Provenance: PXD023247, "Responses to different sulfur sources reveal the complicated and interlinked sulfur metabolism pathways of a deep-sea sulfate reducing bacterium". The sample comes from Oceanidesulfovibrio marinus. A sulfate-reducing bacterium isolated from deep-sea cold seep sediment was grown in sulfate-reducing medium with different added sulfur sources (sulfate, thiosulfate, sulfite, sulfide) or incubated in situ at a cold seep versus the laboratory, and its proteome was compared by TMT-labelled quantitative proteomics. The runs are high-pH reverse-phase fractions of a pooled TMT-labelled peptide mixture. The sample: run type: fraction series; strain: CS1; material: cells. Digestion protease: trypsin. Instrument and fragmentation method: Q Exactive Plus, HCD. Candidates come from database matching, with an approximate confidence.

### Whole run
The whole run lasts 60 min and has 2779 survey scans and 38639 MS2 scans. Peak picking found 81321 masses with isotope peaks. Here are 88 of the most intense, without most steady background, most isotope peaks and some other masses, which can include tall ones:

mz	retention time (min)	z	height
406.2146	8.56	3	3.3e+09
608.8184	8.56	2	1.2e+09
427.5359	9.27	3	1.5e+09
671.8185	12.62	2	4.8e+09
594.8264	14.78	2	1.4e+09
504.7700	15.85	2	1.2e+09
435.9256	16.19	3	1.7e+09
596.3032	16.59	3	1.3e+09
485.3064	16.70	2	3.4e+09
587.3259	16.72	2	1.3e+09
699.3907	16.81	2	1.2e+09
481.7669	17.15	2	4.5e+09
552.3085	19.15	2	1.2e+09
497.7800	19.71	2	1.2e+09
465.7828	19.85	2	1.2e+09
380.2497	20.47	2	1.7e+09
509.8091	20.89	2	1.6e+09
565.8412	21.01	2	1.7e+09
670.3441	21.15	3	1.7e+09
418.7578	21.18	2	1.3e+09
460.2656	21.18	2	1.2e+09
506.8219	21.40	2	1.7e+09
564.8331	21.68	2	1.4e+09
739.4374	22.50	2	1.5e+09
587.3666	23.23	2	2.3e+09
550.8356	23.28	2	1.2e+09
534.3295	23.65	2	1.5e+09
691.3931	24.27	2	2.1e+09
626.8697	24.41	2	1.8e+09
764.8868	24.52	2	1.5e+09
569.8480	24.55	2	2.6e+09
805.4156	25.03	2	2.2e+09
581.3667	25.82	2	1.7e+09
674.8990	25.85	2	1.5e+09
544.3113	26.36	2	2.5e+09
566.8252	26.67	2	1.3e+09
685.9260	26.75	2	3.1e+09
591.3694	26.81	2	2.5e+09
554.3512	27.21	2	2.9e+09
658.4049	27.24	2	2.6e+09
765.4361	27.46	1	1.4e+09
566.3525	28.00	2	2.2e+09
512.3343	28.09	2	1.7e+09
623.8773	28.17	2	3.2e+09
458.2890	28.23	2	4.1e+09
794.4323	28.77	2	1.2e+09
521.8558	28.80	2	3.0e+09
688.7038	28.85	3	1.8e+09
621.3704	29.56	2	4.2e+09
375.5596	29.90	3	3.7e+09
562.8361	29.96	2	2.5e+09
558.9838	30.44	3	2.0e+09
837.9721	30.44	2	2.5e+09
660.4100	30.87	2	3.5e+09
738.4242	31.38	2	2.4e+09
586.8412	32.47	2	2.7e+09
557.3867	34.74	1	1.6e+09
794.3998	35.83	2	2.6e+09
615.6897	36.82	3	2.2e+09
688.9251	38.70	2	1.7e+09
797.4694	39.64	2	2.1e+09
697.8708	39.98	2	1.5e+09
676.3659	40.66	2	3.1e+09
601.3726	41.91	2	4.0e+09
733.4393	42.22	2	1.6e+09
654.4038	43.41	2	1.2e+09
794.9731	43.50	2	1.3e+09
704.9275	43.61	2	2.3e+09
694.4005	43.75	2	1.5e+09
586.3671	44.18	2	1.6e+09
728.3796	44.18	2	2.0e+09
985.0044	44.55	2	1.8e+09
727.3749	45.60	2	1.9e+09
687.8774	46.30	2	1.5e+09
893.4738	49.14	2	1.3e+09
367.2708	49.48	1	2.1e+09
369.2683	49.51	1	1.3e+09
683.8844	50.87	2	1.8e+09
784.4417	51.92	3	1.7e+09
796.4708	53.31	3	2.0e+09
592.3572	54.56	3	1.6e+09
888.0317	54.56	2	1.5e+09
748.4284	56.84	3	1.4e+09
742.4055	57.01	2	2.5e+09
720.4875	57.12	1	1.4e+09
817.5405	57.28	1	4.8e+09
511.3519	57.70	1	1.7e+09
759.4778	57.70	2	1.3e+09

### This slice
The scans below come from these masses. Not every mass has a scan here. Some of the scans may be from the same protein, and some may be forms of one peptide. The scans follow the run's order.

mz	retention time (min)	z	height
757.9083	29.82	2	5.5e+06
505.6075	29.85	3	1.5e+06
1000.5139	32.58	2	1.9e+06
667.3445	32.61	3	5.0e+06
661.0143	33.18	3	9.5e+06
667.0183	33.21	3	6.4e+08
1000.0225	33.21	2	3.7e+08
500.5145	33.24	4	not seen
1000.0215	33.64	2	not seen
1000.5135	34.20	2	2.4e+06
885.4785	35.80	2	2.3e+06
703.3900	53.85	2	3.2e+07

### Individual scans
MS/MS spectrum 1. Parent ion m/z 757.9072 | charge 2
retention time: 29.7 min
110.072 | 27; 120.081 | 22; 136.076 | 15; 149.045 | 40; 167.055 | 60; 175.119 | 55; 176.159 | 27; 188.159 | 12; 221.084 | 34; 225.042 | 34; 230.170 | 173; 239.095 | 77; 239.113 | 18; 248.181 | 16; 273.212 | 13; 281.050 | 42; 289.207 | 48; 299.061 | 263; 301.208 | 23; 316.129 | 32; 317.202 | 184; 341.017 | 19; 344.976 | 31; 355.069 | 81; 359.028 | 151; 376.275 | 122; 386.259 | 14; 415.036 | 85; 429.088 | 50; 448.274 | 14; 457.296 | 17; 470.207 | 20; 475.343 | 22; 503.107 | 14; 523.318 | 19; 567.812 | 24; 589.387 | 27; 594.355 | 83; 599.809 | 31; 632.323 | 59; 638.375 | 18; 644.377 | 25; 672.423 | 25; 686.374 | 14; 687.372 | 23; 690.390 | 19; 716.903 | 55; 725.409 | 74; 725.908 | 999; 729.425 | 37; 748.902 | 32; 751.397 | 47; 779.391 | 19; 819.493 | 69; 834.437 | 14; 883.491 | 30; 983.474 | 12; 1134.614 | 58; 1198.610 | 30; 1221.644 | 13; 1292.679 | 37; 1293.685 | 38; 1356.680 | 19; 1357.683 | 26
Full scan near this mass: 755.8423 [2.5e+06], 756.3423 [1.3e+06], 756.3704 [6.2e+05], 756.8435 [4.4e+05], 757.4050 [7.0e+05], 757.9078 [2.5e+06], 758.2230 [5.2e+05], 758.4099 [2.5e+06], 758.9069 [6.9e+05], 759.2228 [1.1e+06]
Rank 1: [TMT6plex]-SPW[Dioxidation]FM[Oxidation]NVK[TMT6plex]
Confidence: probable
Close rivals: none
Labelled peaks:
110.072 | 27 "none"; 120.081 | 22 "F immonium"; 136.076 | 15 "none"; 149.045 | 40 "none"; 167.055 | 60 "none"; 175.119 | 55 "none"; 176.159 | 27 "none"; 188.159 | 12 "none"; 221.084 | 34 "none"; 225.042 | 34 "none"; 230.170 | 173 "cleaved tag"; 239.095 | 77 "none"; 239.113 | 18 "none"; 248.181 | 16 "none"; 273.212 | 13 "none"; 281.050 | 42 "none"; 289.207 | 48 "a1"; 299.061 | 263 "none"; 301.208 | 23 "none"; 316.129 | 32 "none"; 317.202 | 184 "b1"; 341.017 | 19 "none"; 344.976 | 31 "none"; 355.069 | 81 "none"; 359.028 | 151 "none"; 376.275 | 122 "y1"; 386.259 | 14 "a2"; 415.036 | 85 "none"; 429.088 | 50 "none"; 448.274 | 14 "none"; 457.296 | 17 "none"; 470.207 | 20 "none"; 475.343 | 22 "y2"; 503.107 | 14 "none"; 523.318 | 19 "none"; 567.812 | 24 "y7-64(2+)"; 589.387 | 27 "y3"; 594.355 | 83 "none"; 599.809 | 31 "y7(2+)"; 632.323 | 59 "b3"; 638.375 | 18 "none"; 644.377 | 25 "none"; 672.423 | 25 "y4-64"; 686.374 | 14 "none"; 687.372 | 23 "none"; 690.390 | 19 "none"; 716.903 | 55 "none"; 725.409 | 74 "none"; 725.908 | 999 "p-64(2+)"; 729.425 | 37 "none"; 748.902 | 32 "p-18(2+)"; 751.397 | 47 "a4"; 779.391 | 19 "b4"; 819.493 | 69 "y5-64"; 834.437 | 14 "none"; 883.491 | 30 "y5"; 983.474 | 12 "none"; 1134.614 | 58 "y7-64"; 1198.610 | 30 "y7"; 1221.644 | 13 "none"; 1292.679 | 37 "none"; 1293.685 | 38 "none"; 1356.680 | 19 "none"; 1357.683 | 26 "none"

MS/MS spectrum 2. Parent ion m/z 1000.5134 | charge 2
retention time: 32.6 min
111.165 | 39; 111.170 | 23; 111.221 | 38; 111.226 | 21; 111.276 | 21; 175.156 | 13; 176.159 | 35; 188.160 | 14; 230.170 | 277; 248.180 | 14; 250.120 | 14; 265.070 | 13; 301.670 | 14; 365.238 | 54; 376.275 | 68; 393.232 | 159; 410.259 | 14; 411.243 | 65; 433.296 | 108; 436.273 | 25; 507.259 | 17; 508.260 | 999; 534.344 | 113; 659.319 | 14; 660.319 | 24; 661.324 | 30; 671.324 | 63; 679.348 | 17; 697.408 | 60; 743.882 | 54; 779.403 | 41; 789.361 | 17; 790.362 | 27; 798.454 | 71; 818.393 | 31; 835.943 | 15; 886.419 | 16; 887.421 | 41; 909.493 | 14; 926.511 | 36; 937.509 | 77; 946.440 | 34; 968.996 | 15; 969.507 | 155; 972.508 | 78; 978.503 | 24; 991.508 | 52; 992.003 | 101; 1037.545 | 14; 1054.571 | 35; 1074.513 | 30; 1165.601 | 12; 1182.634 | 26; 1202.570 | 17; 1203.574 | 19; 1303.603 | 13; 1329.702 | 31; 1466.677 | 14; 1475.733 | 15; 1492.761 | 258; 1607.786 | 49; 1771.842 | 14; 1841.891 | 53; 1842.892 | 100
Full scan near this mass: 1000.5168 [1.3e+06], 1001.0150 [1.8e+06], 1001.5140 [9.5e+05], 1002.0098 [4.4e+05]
Rank 1: [TMT6plex]-YN[Deamidated]YFQQQTYTGK[TMT6plex]
Confidence: confident
Close rivals: none
Labelled peaks:
111.165 | 39 "none"; 111.170 | 23 "none"; 111.221 | 38 "none"; 111.226 | 21 "none"; 111.276 | 21 "none"; 175.156 | 13 "none"; 176.159 | 35 "none"; 188.160 | 14 "none"; 230.170 | 277 "cleaved tag"; 248.180 | 14 "none"; 250.120 | 14 "none"; 265.070 | 13 "none"; 301.670 | 14 "none"; 365.238 | 54 "a1"; 376.275 | 68 "y1"; 393.232 | 159 "b1"; 410.259 | 14 "none"; 411.243 | 65 "none"; 433.296 | 108 "y2"; 436.273 | 25 "none"; 507.259 | 17 "none"; 508.260 | 999 "b2"; 534.344 | 113 "y3"; 659.319 | 14 "none"; 660.319 | 24 "none"; 661.324 | 30 "none"; 671.324 | 63 "b3"; 679.348 | 17 "none"; 697.408 | 60 "y4"; 743.882 | 54 "none"; 779.403 | 41 "none"; 789.361 | 17 "none"; 790.362 | 27 "none"; 798.454 | 71 "y5"; 818.393 | 31 "b4"; 835.943 | 15 "none"; 886.419 | 16 "none"; 887.421 | 41 "none"; 909.493 | 14 "y6-17"; 926.511 | 36 "y6"; 937.509 | 77 "none"; 946.440 | 34 "b5"; 968.996 | 15 "none"; 969.507 | 155 "none"; 972.508 | 78 "none"; 978.503 | 24 "none"; 991.508 | 52 "p-18(2+)"; 992.003 | 101 "p-17(2+)"; 1037.545 | 14 "y7-17"; 1054.571 | 35 "y7"; 1074.513 | 30 "b6"; 1165.601 | 12 "y8-17"; 1182.634 | 26 "y8"; 1202.570 | 17 "b7"; 1203.574 | 19 "b7 iso1"; 1303.603 | 13 "b8"; 1329.702 | 31 "y9"; 1466.677 | 14 "b9"; 1475.733 | 15 "y10-17"; 1492.761 | 258 "y10"; 1607.786 | 49 "y11"; 1771.842 | 14 "none"; 1841.891 | 53 "none"; 1842.892 | 100 "none"

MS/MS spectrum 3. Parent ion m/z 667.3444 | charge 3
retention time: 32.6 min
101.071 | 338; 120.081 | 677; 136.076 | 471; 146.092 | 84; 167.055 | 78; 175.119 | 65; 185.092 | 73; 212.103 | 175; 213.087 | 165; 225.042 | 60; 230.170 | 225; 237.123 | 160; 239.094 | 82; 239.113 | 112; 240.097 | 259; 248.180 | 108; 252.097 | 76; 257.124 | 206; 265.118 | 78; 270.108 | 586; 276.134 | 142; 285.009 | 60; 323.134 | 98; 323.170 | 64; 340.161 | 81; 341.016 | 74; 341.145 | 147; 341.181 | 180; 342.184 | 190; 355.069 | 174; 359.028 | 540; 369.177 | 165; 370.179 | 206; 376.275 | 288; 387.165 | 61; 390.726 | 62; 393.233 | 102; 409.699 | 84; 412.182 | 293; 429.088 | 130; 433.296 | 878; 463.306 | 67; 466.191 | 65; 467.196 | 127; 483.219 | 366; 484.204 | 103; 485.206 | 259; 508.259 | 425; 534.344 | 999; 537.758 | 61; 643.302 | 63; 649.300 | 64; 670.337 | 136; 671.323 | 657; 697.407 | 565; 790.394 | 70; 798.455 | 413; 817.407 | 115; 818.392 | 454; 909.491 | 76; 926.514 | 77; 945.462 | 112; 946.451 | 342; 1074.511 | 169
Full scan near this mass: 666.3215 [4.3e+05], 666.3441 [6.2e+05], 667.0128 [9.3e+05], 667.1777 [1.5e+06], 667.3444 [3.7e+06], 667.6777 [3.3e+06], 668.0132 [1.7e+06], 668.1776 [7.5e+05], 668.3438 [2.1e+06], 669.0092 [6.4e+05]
The same neutral mass as scan 2, in a different charge state and at about the same time. Recurring here: scan 2's b5, b6, y1, y2, y3, y4, y5 and y6.
Rank 1: [TMT6plex]-YN[Deamidated]YFQQQTYTGK[TMT6plex]
Confidence: confident
Close rivals: none
Labelled peaks:
101.071 | 338 "Q immonium"; 120.081 | 677 "F immonium"; 136.076 | 471 "Y immonium"; 146.092 | 84 "none"; 167.055 | 78 "none"; 175.119 | 65 "none"; 185.092 | 73 "none"; 212.103 | 175 "none"; 213.087 | 165 "none"; 225.042 | 60 "none"; 230.170 | 225 "cleaved tag"; 237.123 | 160 "int(TY-28)"; 239.094 | 82 "none"; 239.113 | 112 "none"; 240.097 | 259 "none"; 248.180 | 108 "none"; 252.097 | 76 "none"; 257.124 | 206 "int(QQ)"; 265.118 | 78 "int(TY)"; 270.108 | 586 "none"; 276.134 | 142 "int(FQ)"; 285.009 | 60 "none"; 323.134 | 98 "none"; 323.170 | 64 "none"; 340.161 | 81 "none"; 341.016 | 74 "none"; 341.145 | 147 "none"; 341.181 | 180 "none"; 342.184 | 190 "none"; 355.069 | 174 "none"; 359.028 | 540 "none"; 369.177 | 165 "none"; 370.179 | 206 "none"; 376.275 | 288 "y1"; 387.165 | 61 "none"; 390.726 | 62 "y5-18(2+)"; 393.233 | 102 "b1"; 409.699 | 84 "none"; 412.182 | 293 "none"; 429.088 | 130 "none"; 433.296 | 878 "y2"; 463.306 | 67 "none"; 466.191 | 65 "none"; 467.196 | 127 "none"; 483.219 | 366 "none"; 484.204 | 103 "none"; 485.206 | 259 "none"; 508.259 | 425 "b2"; 534.344 | 999 "y3"; 537.758 | 61 "none"; 643.302 | 63 "none"; 649.300 | 64 "none"; 670.337 | 136 "none"; 671.323 | 657 "b3"; 697.407 | 565 "y4"; 790.394 | 70 "a4"; 798.455 | 413 "y5"; 817.407 | 115 "none"; 818.392 | 454 "b4"; 909.491 | 76 "y6-17"; 926.514 | 77 "y6"; 945.462 | 112 "none"; 946.451 | 342 "b5"; 1074.511 | 169 "b6"

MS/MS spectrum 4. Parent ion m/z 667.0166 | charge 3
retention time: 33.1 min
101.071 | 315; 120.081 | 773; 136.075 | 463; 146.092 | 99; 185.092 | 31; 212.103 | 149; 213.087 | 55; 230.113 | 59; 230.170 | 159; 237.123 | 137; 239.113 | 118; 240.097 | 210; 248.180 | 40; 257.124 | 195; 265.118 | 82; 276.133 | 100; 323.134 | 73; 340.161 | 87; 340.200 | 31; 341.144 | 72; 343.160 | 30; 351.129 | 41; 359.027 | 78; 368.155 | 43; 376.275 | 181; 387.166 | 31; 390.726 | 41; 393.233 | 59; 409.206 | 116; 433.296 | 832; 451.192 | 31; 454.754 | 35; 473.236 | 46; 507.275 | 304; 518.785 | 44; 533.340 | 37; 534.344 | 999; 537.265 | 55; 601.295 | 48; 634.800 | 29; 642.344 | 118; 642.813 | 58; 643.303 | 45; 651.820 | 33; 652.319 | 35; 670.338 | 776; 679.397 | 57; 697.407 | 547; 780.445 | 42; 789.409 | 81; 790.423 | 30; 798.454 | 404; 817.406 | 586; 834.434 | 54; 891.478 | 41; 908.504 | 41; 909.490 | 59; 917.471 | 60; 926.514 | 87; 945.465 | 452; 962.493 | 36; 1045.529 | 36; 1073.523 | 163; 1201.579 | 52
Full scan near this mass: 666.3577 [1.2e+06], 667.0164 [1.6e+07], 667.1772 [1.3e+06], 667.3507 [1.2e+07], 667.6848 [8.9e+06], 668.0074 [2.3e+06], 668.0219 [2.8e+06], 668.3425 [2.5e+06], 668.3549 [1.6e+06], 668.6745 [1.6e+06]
Against scan 3, this peptide measures about 0.98 Da lighter. Shared peaks include that scan's b1, y1, y2, y3, y4, y5 and y6. Moved by the same mass: that scan's b2 to 507.275, b3 to 670.338, b4 to 817.406, b5 to 945.465, b6 to 1073.523.
Rank 1: [TMT6plex]-YNYFQQQTYTGK[TMT6plex]
Confidence: confident
Close rivals: none
Labelled peaks:
101.071 | 315 "Q immonium"; 120.081 | 773 "F immonium"; 136.075 | 463 "Y immonium"; 146.092 | 99 "none"; 185.092 | 31 "none"; 212.103 | 149 "int(QT-18)"; 213.087 | 55 "none"; 230.113 | 59 "int(QT)"; 230.170 | 159 "cleaved tag"; 237.123 | 137 "int(TY-28)"; 239.113 | 118 "none"; 240.097 | 210 "none"; 248.180 | 40 "none"; 257.124 | 195 "int(QQ)"; 265.118 | 82 "int(TY)"; 276.133 | 100 "int(FQ)"; 323.134 | 73 "none"; 340.161 | 87 "none"; 340.200 | 31 "y4-18(2+)"; 341.144 | 72 "none"; 343.160 | 30 "none"; 351.129 | 41 "none"; 359.027 | 78 "none"; 368.155 | 43 "none"; 376.275 | 181 "y1"; 387.166 | 31 "none"; 390.726 | 41 "y5-18(2+)"; 393.233 | 59 "b1"; 409.206 | 116 "none"; 433.296 | 832 "y2"; 451.192 | 31 "none"; 454.754 | 35 "y6-18(2+)"; 473.236 | 46 "none"; 507.275 | 304 "b2"; 518.785 | 44 "y7-18(2+)"; 533.340 | 37 "none"; 534.344 | 999 "y3"; 537.265 | 55 "none"; 601.295 | 48 "none"; 634.800 | 29 "none"; 642.344 | 118 "a3"; 642.813 | 58 "none"; 643.303 | 45 "none"; 651.820 | 33 "none"; 652.319 | 35 "none"; 670.338 | 776 "b3"; 679.397 | 57 "y4-18"; 697.407 | 547 "y4"; 780.445 | 42 "y5-18"; 789.409 | 81 "a4"; 790.423 | 30 "none"; 798.454 | 404 "y5"; 817.406 | 586 "b4"; 834.434 | 54 "none"; 891.478 | 41 "none"; 908.504 | 41 "y6-18"; 909.490 | 59 "y6-17"; 917.471 | 60 "a5"; 926.514 | 87 "y6"; 945.465 | 452 "b5"; 962.493 | 36 "none"; 1045.529 | 36 "a6"; 1073.523 | 163 "b6"; 1201.579 | 52 "b7"

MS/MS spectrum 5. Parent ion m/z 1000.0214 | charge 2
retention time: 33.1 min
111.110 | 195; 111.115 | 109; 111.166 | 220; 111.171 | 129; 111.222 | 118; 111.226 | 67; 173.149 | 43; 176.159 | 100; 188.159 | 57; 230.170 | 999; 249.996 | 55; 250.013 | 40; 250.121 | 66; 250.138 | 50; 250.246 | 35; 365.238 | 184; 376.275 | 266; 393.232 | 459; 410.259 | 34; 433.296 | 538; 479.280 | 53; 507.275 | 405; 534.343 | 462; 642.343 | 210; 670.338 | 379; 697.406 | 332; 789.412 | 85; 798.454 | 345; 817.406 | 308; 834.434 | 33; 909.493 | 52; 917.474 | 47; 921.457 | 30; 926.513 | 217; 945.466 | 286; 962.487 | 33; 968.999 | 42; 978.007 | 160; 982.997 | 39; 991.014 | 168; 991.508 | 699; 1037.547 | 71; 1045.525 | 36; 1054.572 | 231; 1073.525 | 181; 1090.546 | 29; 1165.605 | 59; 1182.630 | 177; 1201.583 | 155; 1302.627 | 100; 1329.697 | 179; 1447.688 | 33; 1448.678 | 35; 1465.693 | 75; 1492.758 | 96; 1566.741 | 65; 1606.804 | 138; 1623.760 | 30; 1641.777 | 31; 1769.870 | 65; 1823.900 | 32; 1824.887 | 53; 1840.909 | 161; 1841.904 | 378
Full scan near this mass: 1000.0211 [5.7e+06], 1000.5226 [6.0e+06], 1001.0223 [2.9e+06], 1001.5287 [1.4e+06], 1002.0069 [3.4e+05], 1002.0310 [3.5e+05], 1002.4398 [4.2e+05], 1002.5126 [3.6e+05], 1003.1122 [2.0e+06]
Same neutral mass as scan 4, in a different charge state and at about the same time. The peaks in common include that scan's b6, b7, y1, y2, y3, y4, y5 and y6.
Rank 1: [TMT6plex]-YNYFQQQTYTGK[TMT6plex]
Confidence: confident
Close rivals: none
Labelled peaks:
111.110 | 195 "none"; 111.115 | 109 "none"; 111.166 | 220 "none"; 111.171 | 129 "none"; 111.222 | 118 "none"; 111.226 | 67 "none"; 173.149 | 43 "none"; 176.159 | 100 "none"; 188.159 | 57 "none"; 230.170 | 999 "cleaved tag"; 249.996 | 55 "none"; 250.013 | 40 "none"; 250.121 | 66 "none"; 250.138 | 50 "none"; 250.246 | 35 "none"; 365.238 | 184 "a1"; 376.275 | 266 "y1"; 393.232 | 459 "b1"; 410.259 | 34 "none"; 433.296 | 538 "y2"; 479.280 | 53 "a2"; 507.275 | 405 "b2"; 534.343 | 462 "y3"; 642.343 | 210 "a3"; 670.338 | 379 "b3"; 697.406 | 332 "y4"; 789.412 | 85 "a4"; 798.454 | 345 "y5"; 817.406 | 308 "b4"; 834.434 | 33 "none"; 909.493 | 52 "y6-17"; 917.474 | 47 "a5"; 921.457 | 30 "none"; 926.513 | 217 "y6"; 945.466 | 286 "b5"; 962.487 | 33 "none"; 968.999 | 42 "none"; 978.007 | 160 "none"; 982.997 | 39 "none"; 991.014 | 168 "p-18(2+)"; 991.508 | 699 "p-17(2+)"; 1037.547 | 71 "y7-17"; 1045.525 | 36 "a6"; 1054.572 | 231 "y7"; 1073.525 | 181 "b6"; 1090.546 | 29 "none"; 1165.605 | 59 "y8-17"; 1182.630 | 177 "y8"; 1201.583 | 155 "b7"; 1302.627 | 100 "b8"; 1329.697 | 179 "y9"; 1447.688 | 33 "b9-18"; 1448.678 | 35 "b9-18 iso1"; 1465.693 | 75 "b9"; 1492.758 | 96 "y10"; 1566.741 | 65 "b10"; 1606.804 | 138 "y11"; 1623.760 | 30 "b11"; 1641.777 | 31 "none"; 1769.870 | 65 "none"; 1823.900 | 32 "none"; 1824.887 | 53 "none"; 1840.909 | 161 "none"; 1841.904 | 378 "none"

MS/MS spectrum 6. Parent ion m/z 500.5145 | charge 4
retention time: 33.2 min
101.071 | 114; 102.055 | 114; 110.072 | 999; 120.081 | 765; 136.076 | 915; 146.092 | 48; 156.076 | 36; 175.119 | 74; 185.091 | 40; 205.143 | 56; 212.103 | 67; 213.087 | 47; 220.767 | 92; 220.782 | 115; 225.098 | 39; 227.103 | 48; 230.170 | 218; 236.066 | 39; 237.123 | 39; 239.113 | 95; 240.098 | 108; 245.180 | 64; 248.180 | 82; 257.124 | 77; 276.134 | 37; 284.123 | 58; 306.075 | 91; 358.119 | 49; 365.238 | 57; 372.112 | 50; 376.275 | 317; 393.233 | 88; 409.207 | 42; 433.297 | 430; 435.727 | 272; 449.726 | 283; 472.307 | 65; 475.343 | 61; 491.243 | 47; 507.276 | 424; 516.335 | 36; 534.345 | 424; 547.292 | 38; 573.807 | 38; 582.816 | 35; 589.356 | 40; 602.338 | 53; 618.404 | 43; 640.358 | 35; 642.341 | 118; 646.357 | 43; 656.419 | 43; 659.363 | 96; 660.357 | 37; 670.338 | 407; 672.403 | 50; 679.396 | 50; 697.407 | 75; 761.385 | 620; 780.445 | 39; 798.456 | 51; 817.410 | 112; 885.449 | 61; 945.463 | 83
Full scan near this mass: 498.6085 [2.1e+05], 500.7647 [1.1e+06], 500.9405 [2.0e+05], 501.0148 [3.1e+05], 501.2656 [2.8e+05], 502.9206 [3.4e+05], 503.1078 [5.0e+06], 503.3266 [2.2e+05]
Same neutral mass as scan 5, at another charge and at about the same time. The peaks in common include that scan's b3, b4, b5, y1, y2, y3, y4 and y5.
Rank 1: [TMT6plex]-YNYFQQQTYTGK[TMT6plex]
Confidence: confident
Close rivals: none
Labelled peaks:
101.071 | 114 "Q immonium"; 102.055 | 114 "none"; 110.072 | 999 "none"; 120.081 | 765 "F immonium"; 136.076 | 915 "Y immonium"; 146.092 | 48 "none"; 156.076 | 36 "none"; 175.119 | 74 "none"; 185.091 | 40 "none"; 205.143 | 56 "none"; 212.103 | 67 "none"; 213.087 | 47 "none"; 220.767 | 92 "none"; 220.782 | 115 "none"; 225.098 | 39 "none"; 227.103 | 48 "none"; 230.170 | 218 "cleaved tag"; 236.066 | 39 "none"; 237.123 | 39 "none"; 239.113 | 95 "none"; 240.098 | 108 "none"; 245.180 | 64 "none"; 248.180 | 82 "none"; 257.124 | 77 "int(QQ)"; 276.134 | 37 "int(FQ)"; 284.123 | 58 "none"; 306.075 | 91 "none"; 358.119 | 49 "none"; 365.238 | 57 "a1"; 372.112 | 50 "none"; 376.275 | 317 "y1"; 393.233 | 88 "b1"; 409.207 | 42 "none"; 433.297 | 430 "y2"; 435.727 | 272 "none"; 449.726 | 283 "none"; 472.307 | 65 "none"; 475.343 | 61 "none"; 491.243 | 47 "none"; 507.276 | 424 "b2"; 516.335 | 36 "y3-18"; 534.345 | 424 "y3"; 547.292 | 38 "none"; 573.807 | 38 "none"; 582.816 | 35 "y8-18(2+)"; 589.356 | 40 "none"; 602.338 | 53 "none"; 618.404 | 43 "none"; 640.358 | 35 "none"; 642.341 | 118 "a3"; 646.357 | 43 "none"; 656.419 | 43 "none"; 659.363 | 96 "none"; 660.357 | 37 "none"; 670.338 | 407 "b3"; 672.403 | 50 "none"; 679.396 | 50 "y4-18"; 697.407 | 75 "y4"; 761.385 | 620 "none"; 780.445 | 39 "y5-18"; 798.456 | 51 "y5"; 817.410 | 112 "b4"; 885.449 | 61 "none"; 945.463 | 83 "b5"

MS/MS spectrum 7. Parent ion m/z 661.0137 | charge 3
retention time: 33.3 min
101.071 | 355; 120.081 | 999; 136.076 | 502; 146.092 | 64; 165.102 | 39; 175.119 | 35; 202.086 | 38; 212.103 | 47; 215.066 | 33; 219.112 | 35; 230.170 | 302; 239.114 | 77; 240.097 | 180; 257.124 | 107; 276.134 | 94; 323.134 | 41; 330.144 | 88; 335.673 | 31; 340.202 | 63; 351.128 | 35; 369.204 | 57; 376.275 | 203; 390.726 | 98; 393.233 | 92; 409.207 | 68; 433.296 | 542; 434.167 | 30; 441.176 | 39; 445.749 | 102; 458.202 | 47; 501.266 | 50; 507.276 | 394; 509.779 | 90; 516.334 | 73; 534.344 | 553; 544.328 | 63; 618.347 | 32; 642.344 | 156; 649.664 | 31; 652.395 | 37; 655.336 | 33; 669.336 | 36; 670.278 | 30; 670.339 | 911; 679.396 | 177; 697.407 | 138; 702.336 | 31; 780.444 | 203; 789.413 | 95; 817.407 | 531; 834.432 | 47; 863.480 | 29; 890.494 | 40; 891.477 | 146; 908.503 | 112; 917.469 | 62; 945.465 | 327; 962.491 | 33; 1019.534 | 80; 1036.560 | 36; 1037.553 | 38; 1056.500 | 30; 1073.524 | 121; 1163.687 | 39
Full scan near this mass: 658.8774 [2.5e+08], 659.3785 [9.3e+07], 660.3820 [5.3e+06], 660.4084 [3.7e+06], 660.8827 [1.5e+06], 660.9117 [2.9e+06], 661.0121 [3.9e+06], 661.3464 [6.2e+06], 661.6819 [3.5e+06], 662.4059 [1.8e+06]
Rank 1: no confident match

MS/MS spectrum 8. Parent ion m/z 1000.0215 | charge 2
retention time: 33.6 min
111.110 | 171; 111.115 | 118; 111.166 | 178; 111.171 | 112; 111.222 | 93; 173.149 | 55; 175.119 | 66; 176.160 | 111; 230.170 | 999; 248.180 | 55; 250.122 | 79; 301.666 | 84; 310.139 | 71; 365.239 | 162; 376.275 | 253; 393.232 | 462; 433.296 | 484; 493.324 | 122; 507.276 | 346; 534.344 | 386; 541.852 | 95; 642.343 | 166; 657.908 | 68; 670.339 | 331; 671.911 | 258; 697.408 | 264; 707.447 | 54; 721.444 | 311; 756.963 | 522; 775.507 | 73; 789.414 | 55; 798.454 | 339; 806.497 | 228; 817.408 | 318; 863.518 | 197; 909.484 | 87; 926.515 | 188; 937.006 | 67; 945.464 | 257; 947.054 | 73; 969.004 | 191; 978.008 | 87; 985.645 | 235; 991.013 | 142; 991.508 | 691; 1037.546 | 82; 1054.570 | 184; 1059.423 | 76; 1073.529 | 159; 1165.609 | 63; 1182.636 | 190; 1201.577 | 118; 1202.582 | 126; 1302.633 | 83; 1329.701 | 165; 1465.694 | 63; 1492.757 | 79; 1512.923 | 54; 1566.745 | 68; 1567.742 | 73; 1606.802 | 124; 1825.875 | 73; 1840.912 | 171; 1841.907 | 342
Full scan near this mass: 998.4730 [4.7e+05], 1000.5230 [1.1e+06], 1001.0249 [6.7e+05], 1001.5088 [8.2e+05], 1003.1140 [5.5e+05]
Same precursor as scan 5. The peaks in common include that scan's y4, y5, y6, y7, y8, y9, y10 and y11.
Rank 1: [TMT6plex]-YNYFQQQTYTGK[TMT6plex]
Confidence: confident
Close rivals: none
Labelled peaks:
111.110 | 171 "none"; 111.115 | 118 "none"; 111.166 | 178 "none"; 111.171 | 112 "none"; 111.222 | 93 "none"; 173.149 | 55 "none"; 175.119 | 66 "none"; 176.160 | 111 "none"; 230.170 | 999 "cleaved tag"; 248.180 | 55 "none"; 250.122 | 79 "none"; 301.666 | 84 "none"; 310.139 | 71 "none"; 365.239 | 162 "a1"; 376.275 | 253 "y1"; 393.232 | 462 "b1"; 433.296 | 484 "y2"; 493.324 | 122 "none"; 507.276 | 346 "b2"; 534.344 | 386 "y3"; 541.852 | 95 "none"; 642.343 | 166 "a3"; 657.908 | 68 "none"; 670.339 | 331 "b3"; 671.911 | 258 "none"; 697.408 | 264 "y4"; 707.447 | 54 "none"; 721.444 | 311 "none"; 756.963 | 522 "none"; 775.507 | 73 "none"; 789.414 | 55 "a4"; 798.454 | 339 "y5"; 806.497 | 228 "none"; 817.408 | 318 "b4"; 863.518 | 197 "none"; 909.484 | 87 "y6-17"; 926.515 | 188 "y6"; 937.006 | 67 "none"; 945.464 | 257 "b5"; 947.054 | 73 "none"; 969.004 | 191 "none"; 978.008 | 87 "none"; 985.645 | 235 "none"; 991.013 | 142 "p-18(2+)"; 991.508 | 691 "p-17(2+)"; 1037.546 | 82 "y7-17"; 1054.570 | 184 "y7"; 1059.423 | 76 "none"; 1073.529 | 159 "b6"; 1165.609 | 63 "y8-17"; 1182.636 | 190 "y8"; 1201.577 | 118 "b7"; 1202.582 | 126 "b7 iso1"; 1302.633 | 83 "b8"; 1329.701 | 165 "y9"; 1465.694 | 63 "b9"; 1492.757 | 79 "y10"; 1512.923 | 54 "none"; 1566.745 | 68 "b10"; 1567.742 | 73 "b10 iso1"; 1606.802 | 124 "y11"; 1825.875 | 73 "none"; 1840.912 | 171 "none"; 1841.907 | 342 "none"

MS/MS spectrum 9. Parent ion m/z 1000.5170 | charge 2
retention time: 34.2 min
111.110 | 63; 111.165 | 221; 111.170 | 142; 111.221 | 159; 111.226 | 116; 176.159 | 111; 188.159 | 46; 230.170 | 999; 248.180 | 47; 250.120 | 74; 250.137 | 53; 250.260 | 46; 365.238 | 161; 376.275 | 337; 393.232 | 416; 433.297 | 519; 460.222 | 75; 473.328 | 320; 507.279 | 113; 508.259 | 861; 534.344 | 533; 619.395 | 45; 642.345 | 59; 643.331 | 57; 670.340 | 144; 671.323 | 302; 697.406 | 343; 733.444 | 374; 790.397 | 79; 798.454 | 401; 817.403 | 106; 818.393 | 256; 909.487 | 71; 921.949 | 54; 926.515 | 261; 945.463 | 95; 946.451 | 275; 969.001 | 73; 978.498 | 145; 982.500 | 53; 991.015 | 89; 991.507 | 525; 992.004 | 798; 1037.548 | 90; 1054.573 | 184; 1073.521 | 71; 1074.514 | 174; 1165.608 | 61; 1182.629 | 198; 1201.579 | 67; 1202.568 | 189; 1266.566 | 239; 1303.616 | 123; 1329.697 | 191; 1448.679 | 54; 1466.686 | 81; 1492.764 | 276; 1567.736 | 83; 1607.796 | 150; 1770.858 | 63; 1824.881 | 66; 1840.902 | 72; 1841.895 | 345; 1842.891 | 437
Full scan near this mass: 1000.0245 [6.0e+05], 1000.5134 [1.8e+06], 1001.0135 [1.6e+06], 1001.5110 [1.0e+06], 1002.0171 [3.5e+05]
Same precursor as scan 2, but 2 min later. The peaks in common include that scan's y4, y5, y6, y7, y8, y9, y10 and y11.
Rank 1: [TMT6plex]-YN[Deamidated]YFQQQTYTGK[TMT6plex]
Confidence: confident
Close rivals: none
Labelled peaks:
111.110 | 63 "none"; 111.165 | 221 "none"; 111.170 | 142 "none"; 111.221 | 159 "none"; 111.226 | 116 "none"; 176.159 | 111 "none"; 188.159 | 46 "none"; 230.170 | 999 "cleaved tag"; 248.180 | 47 "none"; 250.120 | 74 "none"; 250.137 | 53 "none"; 250.260 | 46 "none"; 365.238 | 161 "a1"; 376.275 | 337 "y1"; 393.232 | 416 "b1"; 433.297 | 519 "y2"; 460.222 | 75 "none"; 473.328 | 320 "none"; 507.279 | 113 "none"; 508.259 | 861 "b2"; 534.344 | 533 "y3"; 619.395 | 45 "none"; 642.345 | 59 "none"; 643.331 | 57 "a3"; 670.340 | 144 "none"; 671.323 | 302 "b3"; 697.406 | 343 "y4"; 733.444 | 374 "none"; 790.397 | 79 "a4"; 798.454 | 401 "y5"; 817.403 | 106 "none"; 818.393 | 256 "b4"; 909.487 | 71 "y6-17"; 921.949 | 54 "none"; 926.515 | 261 "y6"; 945.463 | 95 "none"; 946.451 | 275 "b5"; 969.001 | 73 "none"; 978.498 | 145 "none"; 982.500 | 53 "none"; 991.015 | 89 "none"; 991.507 | 525 "p-18(2+)"; 992.004 | 798 "p-17(2+)"; 1037.548 | 90 "y7-17"; 1054.573 | 184 "y7"; 1073.521 | 71 "none"; 1074.514 | 174 "b6"; 1165.608 | 61 "y8-17"; 1182.629 | 198 "y8"; 1201.579 | 67 "none"; 1202.568 | 189 "b7"; 1266.566 | 239 "none"; 1303.616 | 123 "b8"; 1329.697 | 191 "y9"; 1448.679 | 54 "b9-18"; 1466.686 | 81 "b9"; 1492.764 | 276 "y10"; 1567.736 | 83 "b10"; 1607.796 | 150 "y11"; 1770.858 | 63 "none"; 1824.881 | 66 "none"; 1840.902 | 72 "none"; 1841.895 | 345 "none"; 1842.891 | 437 "none"

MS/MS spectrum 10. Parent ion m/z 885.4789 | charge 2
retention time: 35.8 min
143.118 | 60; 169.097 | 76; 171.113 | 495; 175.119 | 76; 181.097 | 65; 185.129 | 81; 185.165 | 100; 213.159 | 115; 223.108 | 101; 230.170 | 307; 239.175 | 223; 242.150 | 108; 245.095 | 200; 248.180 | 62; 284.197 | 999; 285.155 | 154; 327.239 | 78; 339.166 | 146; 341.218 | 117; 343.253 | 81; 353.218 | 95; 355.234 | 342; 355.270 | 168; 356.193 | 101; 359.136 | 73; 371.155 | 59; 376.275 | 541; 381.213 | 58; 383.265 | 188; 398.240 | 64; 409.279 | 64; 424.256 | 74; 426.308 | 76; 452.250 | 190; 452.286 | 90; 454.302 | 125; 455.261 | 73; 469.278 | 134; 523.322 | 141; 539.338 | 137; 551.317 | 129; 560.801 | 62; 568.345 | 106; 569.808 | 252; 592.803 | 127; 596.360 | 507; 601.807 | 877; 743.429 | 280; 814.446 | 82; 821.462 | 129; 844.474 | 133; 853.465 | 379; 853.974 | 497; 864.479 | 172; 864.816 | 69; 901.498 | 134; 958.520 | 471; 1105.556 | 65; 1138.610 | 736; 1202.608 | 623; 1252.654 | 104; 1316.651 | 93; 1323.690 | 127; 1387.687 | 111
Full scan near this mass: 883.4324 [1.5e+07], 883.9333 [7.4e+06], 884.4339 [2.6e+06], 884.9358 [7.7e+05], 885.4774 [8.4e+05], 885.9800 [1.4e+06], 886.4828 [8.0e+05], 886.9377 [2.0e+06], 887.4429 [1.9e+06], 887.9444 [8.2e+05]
Rank 1: VALVANPM[Oxidation]GGTFGYK[TMT6plex]
Confidence: confident
Close rivals: none
Labelled peaks:
143.118 | 60 "a2"; 169.097 | 76 "none"; 171.113 | 495 "b2"; 175.119 | 76 "none"; 181.097 | 65 "none"; 185.129 | 81 "int(AL)"; 185.165 | 100 "int(LV-28)"; 213.159 | 115 "int(LV)"; 223.108 | 101 "none"; 230.170 | 307 "cleaved tag"; 239.175 | 223 "none"; 242.150 | 108 "none"; 245.095 | 200 "int(PM[Oxidation])"; 248.180 | 62 "none"; 284.197 | 999 "b3"; 285.155 | 154 "int(VAN)"; 327.239 | 78 "none"; 339.166 | 146 "none"; 341.218 | 117 "none"; 343.253 | 81 "none"; 353.218 | 95 "none"; 355.234 | 342 "int(ALVA)"; 355.270 | 168 "a4"; 356.193 | 101 "none"; 359.136 | 73 "int(NPM[Oxidation])"; 371.155 | 59 "none"; 376.275 | 541 "y1"; 381.213 | 58 "none"; 383.265 | 188 "b4"; 398.240 | 64 "int(LVAN)"; 409.279 | 64 "none"; 424.256 | 74 "none"; 426.308 | 76 "a5"; 452.250 | 190 "none"; 452.286 | 90 "none"; 454.302 | 125 "b5"; 455.261 | 73 "none"; 469.278 | 134 "none"; 523.322 | 141 "none"; 539.338 | 137 "y2"; 551.317 | 129 "b6-17"; 560.801 | 62 "none"; 568.345 | 106 "b6"; 569.808 | 252 "y9-64(2+)"; 592.803 | 127 "y9-18(2+)"; 596.360 | 507 "y3"; 601.807 | 877 "y9(2+)"; 743.429 | 280 "y4"; 814.446 | 82 "none"; 821.462 | 129 "none"; 844.474 | 133 "y5"; 853.465 | 379 "none"; 853.974 | 497 "none"; 864.479 | 172 "none"; 864.816 | 69 "none"; 901.498 | 134 "y6"; 958.520 | 471 "y7"; 1105.556 | 65 "y8"; 1138.610 | 736 "y9-64"; 1202.608 | 623 "y9"; 1252.654 | 104 "y10-64"; 1316.651 | 93 "y10"; 1323.690 | 127 "y11-64"; 1387.687 | 111 "y11"

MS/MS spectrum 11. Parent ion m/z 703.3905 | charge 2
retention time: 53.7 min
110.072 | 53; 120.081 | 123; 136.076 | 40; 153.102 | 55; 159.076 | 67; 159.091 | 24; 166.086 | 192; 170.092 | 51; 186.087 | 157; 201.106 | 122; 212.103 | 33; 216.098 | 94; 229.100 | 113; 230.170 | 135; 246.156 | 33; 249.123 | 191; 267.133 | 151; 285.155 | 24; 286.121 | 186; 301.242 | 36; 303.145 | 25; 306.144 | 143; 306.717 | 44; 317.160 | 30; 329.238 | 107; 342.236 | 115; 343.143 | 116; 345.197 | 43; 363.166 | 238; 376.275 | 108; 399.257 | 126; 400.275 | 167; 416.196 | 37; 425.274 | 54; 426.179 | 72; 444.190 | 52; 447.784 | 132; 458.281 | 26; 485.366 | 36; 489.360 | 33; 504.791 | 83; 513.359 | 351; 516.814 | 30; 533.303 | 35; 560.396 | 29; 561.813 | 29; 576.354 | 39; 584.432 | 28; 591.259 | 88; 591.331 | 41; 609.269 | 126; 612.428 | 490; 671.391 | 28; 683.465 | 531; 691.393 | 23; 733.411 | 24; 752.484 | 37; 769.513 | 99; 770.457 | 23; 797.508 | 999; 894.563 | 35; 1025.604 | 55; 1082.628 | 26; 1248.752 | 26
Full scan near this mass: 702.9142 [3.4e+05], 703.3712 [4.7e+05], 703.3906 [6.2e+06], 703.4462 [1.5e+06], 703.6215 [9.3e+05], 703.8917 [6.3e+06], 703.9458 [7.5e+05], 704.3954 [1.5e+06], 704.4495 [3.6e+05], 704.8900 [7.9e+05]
Rank 1: [TMT6plex]-VALVANPMGGTF
Confidence: confident
Close rivals: none
Labelled peaks:
110.072 | 53 "none"; 120.081 | 123 "F immonium"; 136.076 | 40 "none"; 153.102 | 55 "none"; 159.076 | 67 "int(GT)"; 159.091 | 24 "none"; 166.086 | 192 "y1"; 170.092 | 51 "none"; 186.087 | 157 "int(AN)"; 201.106 | 122 "int(PM-28)"; 212.103 | 33 "int(NP)"; 216.098 | 94 "int(GGT)"; 229.100 | 113 "int(PM)"; 230.170 | 135 "cleaved tag"; 246.156 | 33 "none"; 249.123 | 191 "y2-18"; 267.133 | 151 "y2"; 285.155 | 24 "int(VAN)"; 286.121 | 186 "int(PMG)"; 301.242 | 36 "a1"; 303.145 | 25 "none"; 306.144 | 143 "y3-18"; 306.717 | 44 "none"; 317.160 | 30 "none"; 329.238 | 107 "b1"; 342.236 | 115 "none"; 343.143 | 116 "int(NPM)"; 345.197 | 43 "none"; 363.166 | 238 "y4-18"; 376.275 | 108 "none"; 399.257 | 126 "none"; 400.275 | 167 "b2"; 416.196 | 37 "none"; 425.274 | 54 "none"; 426.179 | 72 "none"; 444.190 | 52 "int(PMGGT)"; 447.784 | 132 "none"; 458.281 | 26 "none"; 485.366 | 36 "a3"; 489.360 | 33 "none"; 504.791 | 83 "none"; 513.359 | 351 "b3"; 516.814 | 30 "none"; 533.303 | 35 "none"; 560.396 | 29 "none"; 561.813 | 29 "none"; 576.354 | 39 "none"; 584.432 | 28 "a4"; 591.259 | 88 "y6-18"; 591.331 | 41 "none"; 609.269 | 126 "y6"; 612.428 | 490 "b4"; 671.391 | 28 "none"; 683.465 | 531 "b5"; 691.393 | 23 "none"; 733.411 | 24 "none"; 752.484 | 37 "none"; 769.513 | 99 "a6"; 770.457 | 23 "none"; 797.508 | 999 "b6"; 894.563 | 35 "b7"; 1025.604 | 55 "b8"; 1082.628 | 26 "b9"; 1248.752 | 26 "none"

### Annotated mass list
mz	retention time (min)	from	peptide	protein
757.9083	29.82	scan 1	[TMT6plex]-SPW[Dioxidation]FM[Oxidation]NVK[TMT6plex]	2Fe-2S iron-sulfur cluster binding domain-containing protein (A0ABX6NH41)
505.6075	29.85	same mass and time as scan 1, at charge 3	[TMT6plex]-SPW[Dioxidation]FM[Oxidation]NVK[TMT6plex]	2Fe-2S iron-sulfur cluster binding domain-containing protein (A0ABX6NH41)
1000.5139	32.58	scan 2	[TMT6plex]-YN[Deamidated]YFQQQTYTGK[TMT6plex]	2Fe-2S iron-sulfur cluster binding domain-containing protein (A0ABX6NH41)
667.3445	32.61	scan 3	[TMT6plex]-YN[Deamidated]YFQQQTYTGK[TMT6plex]	2Fe-2S iron-sulfur cluster binding domain-containing protein (A0ABX6NH41)
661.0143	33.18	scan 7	unlabelled	-
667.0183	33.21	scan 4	[TMT6plex]-YNYFQQQTYTGK[TMT6plex]	2Fe-2S iron-sulfur cluster binding domain-containing protein (A0ABX6NH41)
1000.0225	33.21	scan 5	[TMT6plex]-YNYFQQQTYTGK[TMT6plex]	2Fe-2S iron-sulfur cluster binding domain-containing protein (A0ABX6NH41)
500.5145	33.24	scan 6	[TMT6plex]-YNYFQQQTYTGK[TMT6plex]	2Fe-2S iron-sulfur cluster binding domain-containing protein (A0ABX6NH41)
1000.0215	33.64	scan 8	[TMT6plex]-YNYFQQQTYTGK[TMT6plex]	2Fe-2S iron-sulfur cluster binding domain-containing protein (A0ABX6NH41)
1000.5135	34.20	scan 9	[TMT6plex]-YN[Deamidated]YFQQQTYTGK[TMT6plex]	2Fe-2S iron-sulfur cluster binding domain-containing protein (A0ABX6NH41)
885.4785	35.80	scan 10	VALVANPM[Oxidation]GGTFGYK[TMT6plex]	2Fe-2S iron-sulfur cluster binding domain-containing protein (A0ABX6NH41)
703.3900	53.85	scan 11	[TMT6plex]-VALVANPMGGTF	2Fe-2S iron-sulfur cluster binding domain-containing protein (A0ABX6NH41)

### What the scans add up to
- Scans 1, 2, 3, 4, 5, 6, 8, 9, 10 and 11: 4 peptides of 2Fe-2S iron-sulfur cluster binding domain-containing protein (E8L03_11880, A0ABX6NH41). These scans cover residues 410-424, 448-459 and 461-468 of its 907 residues.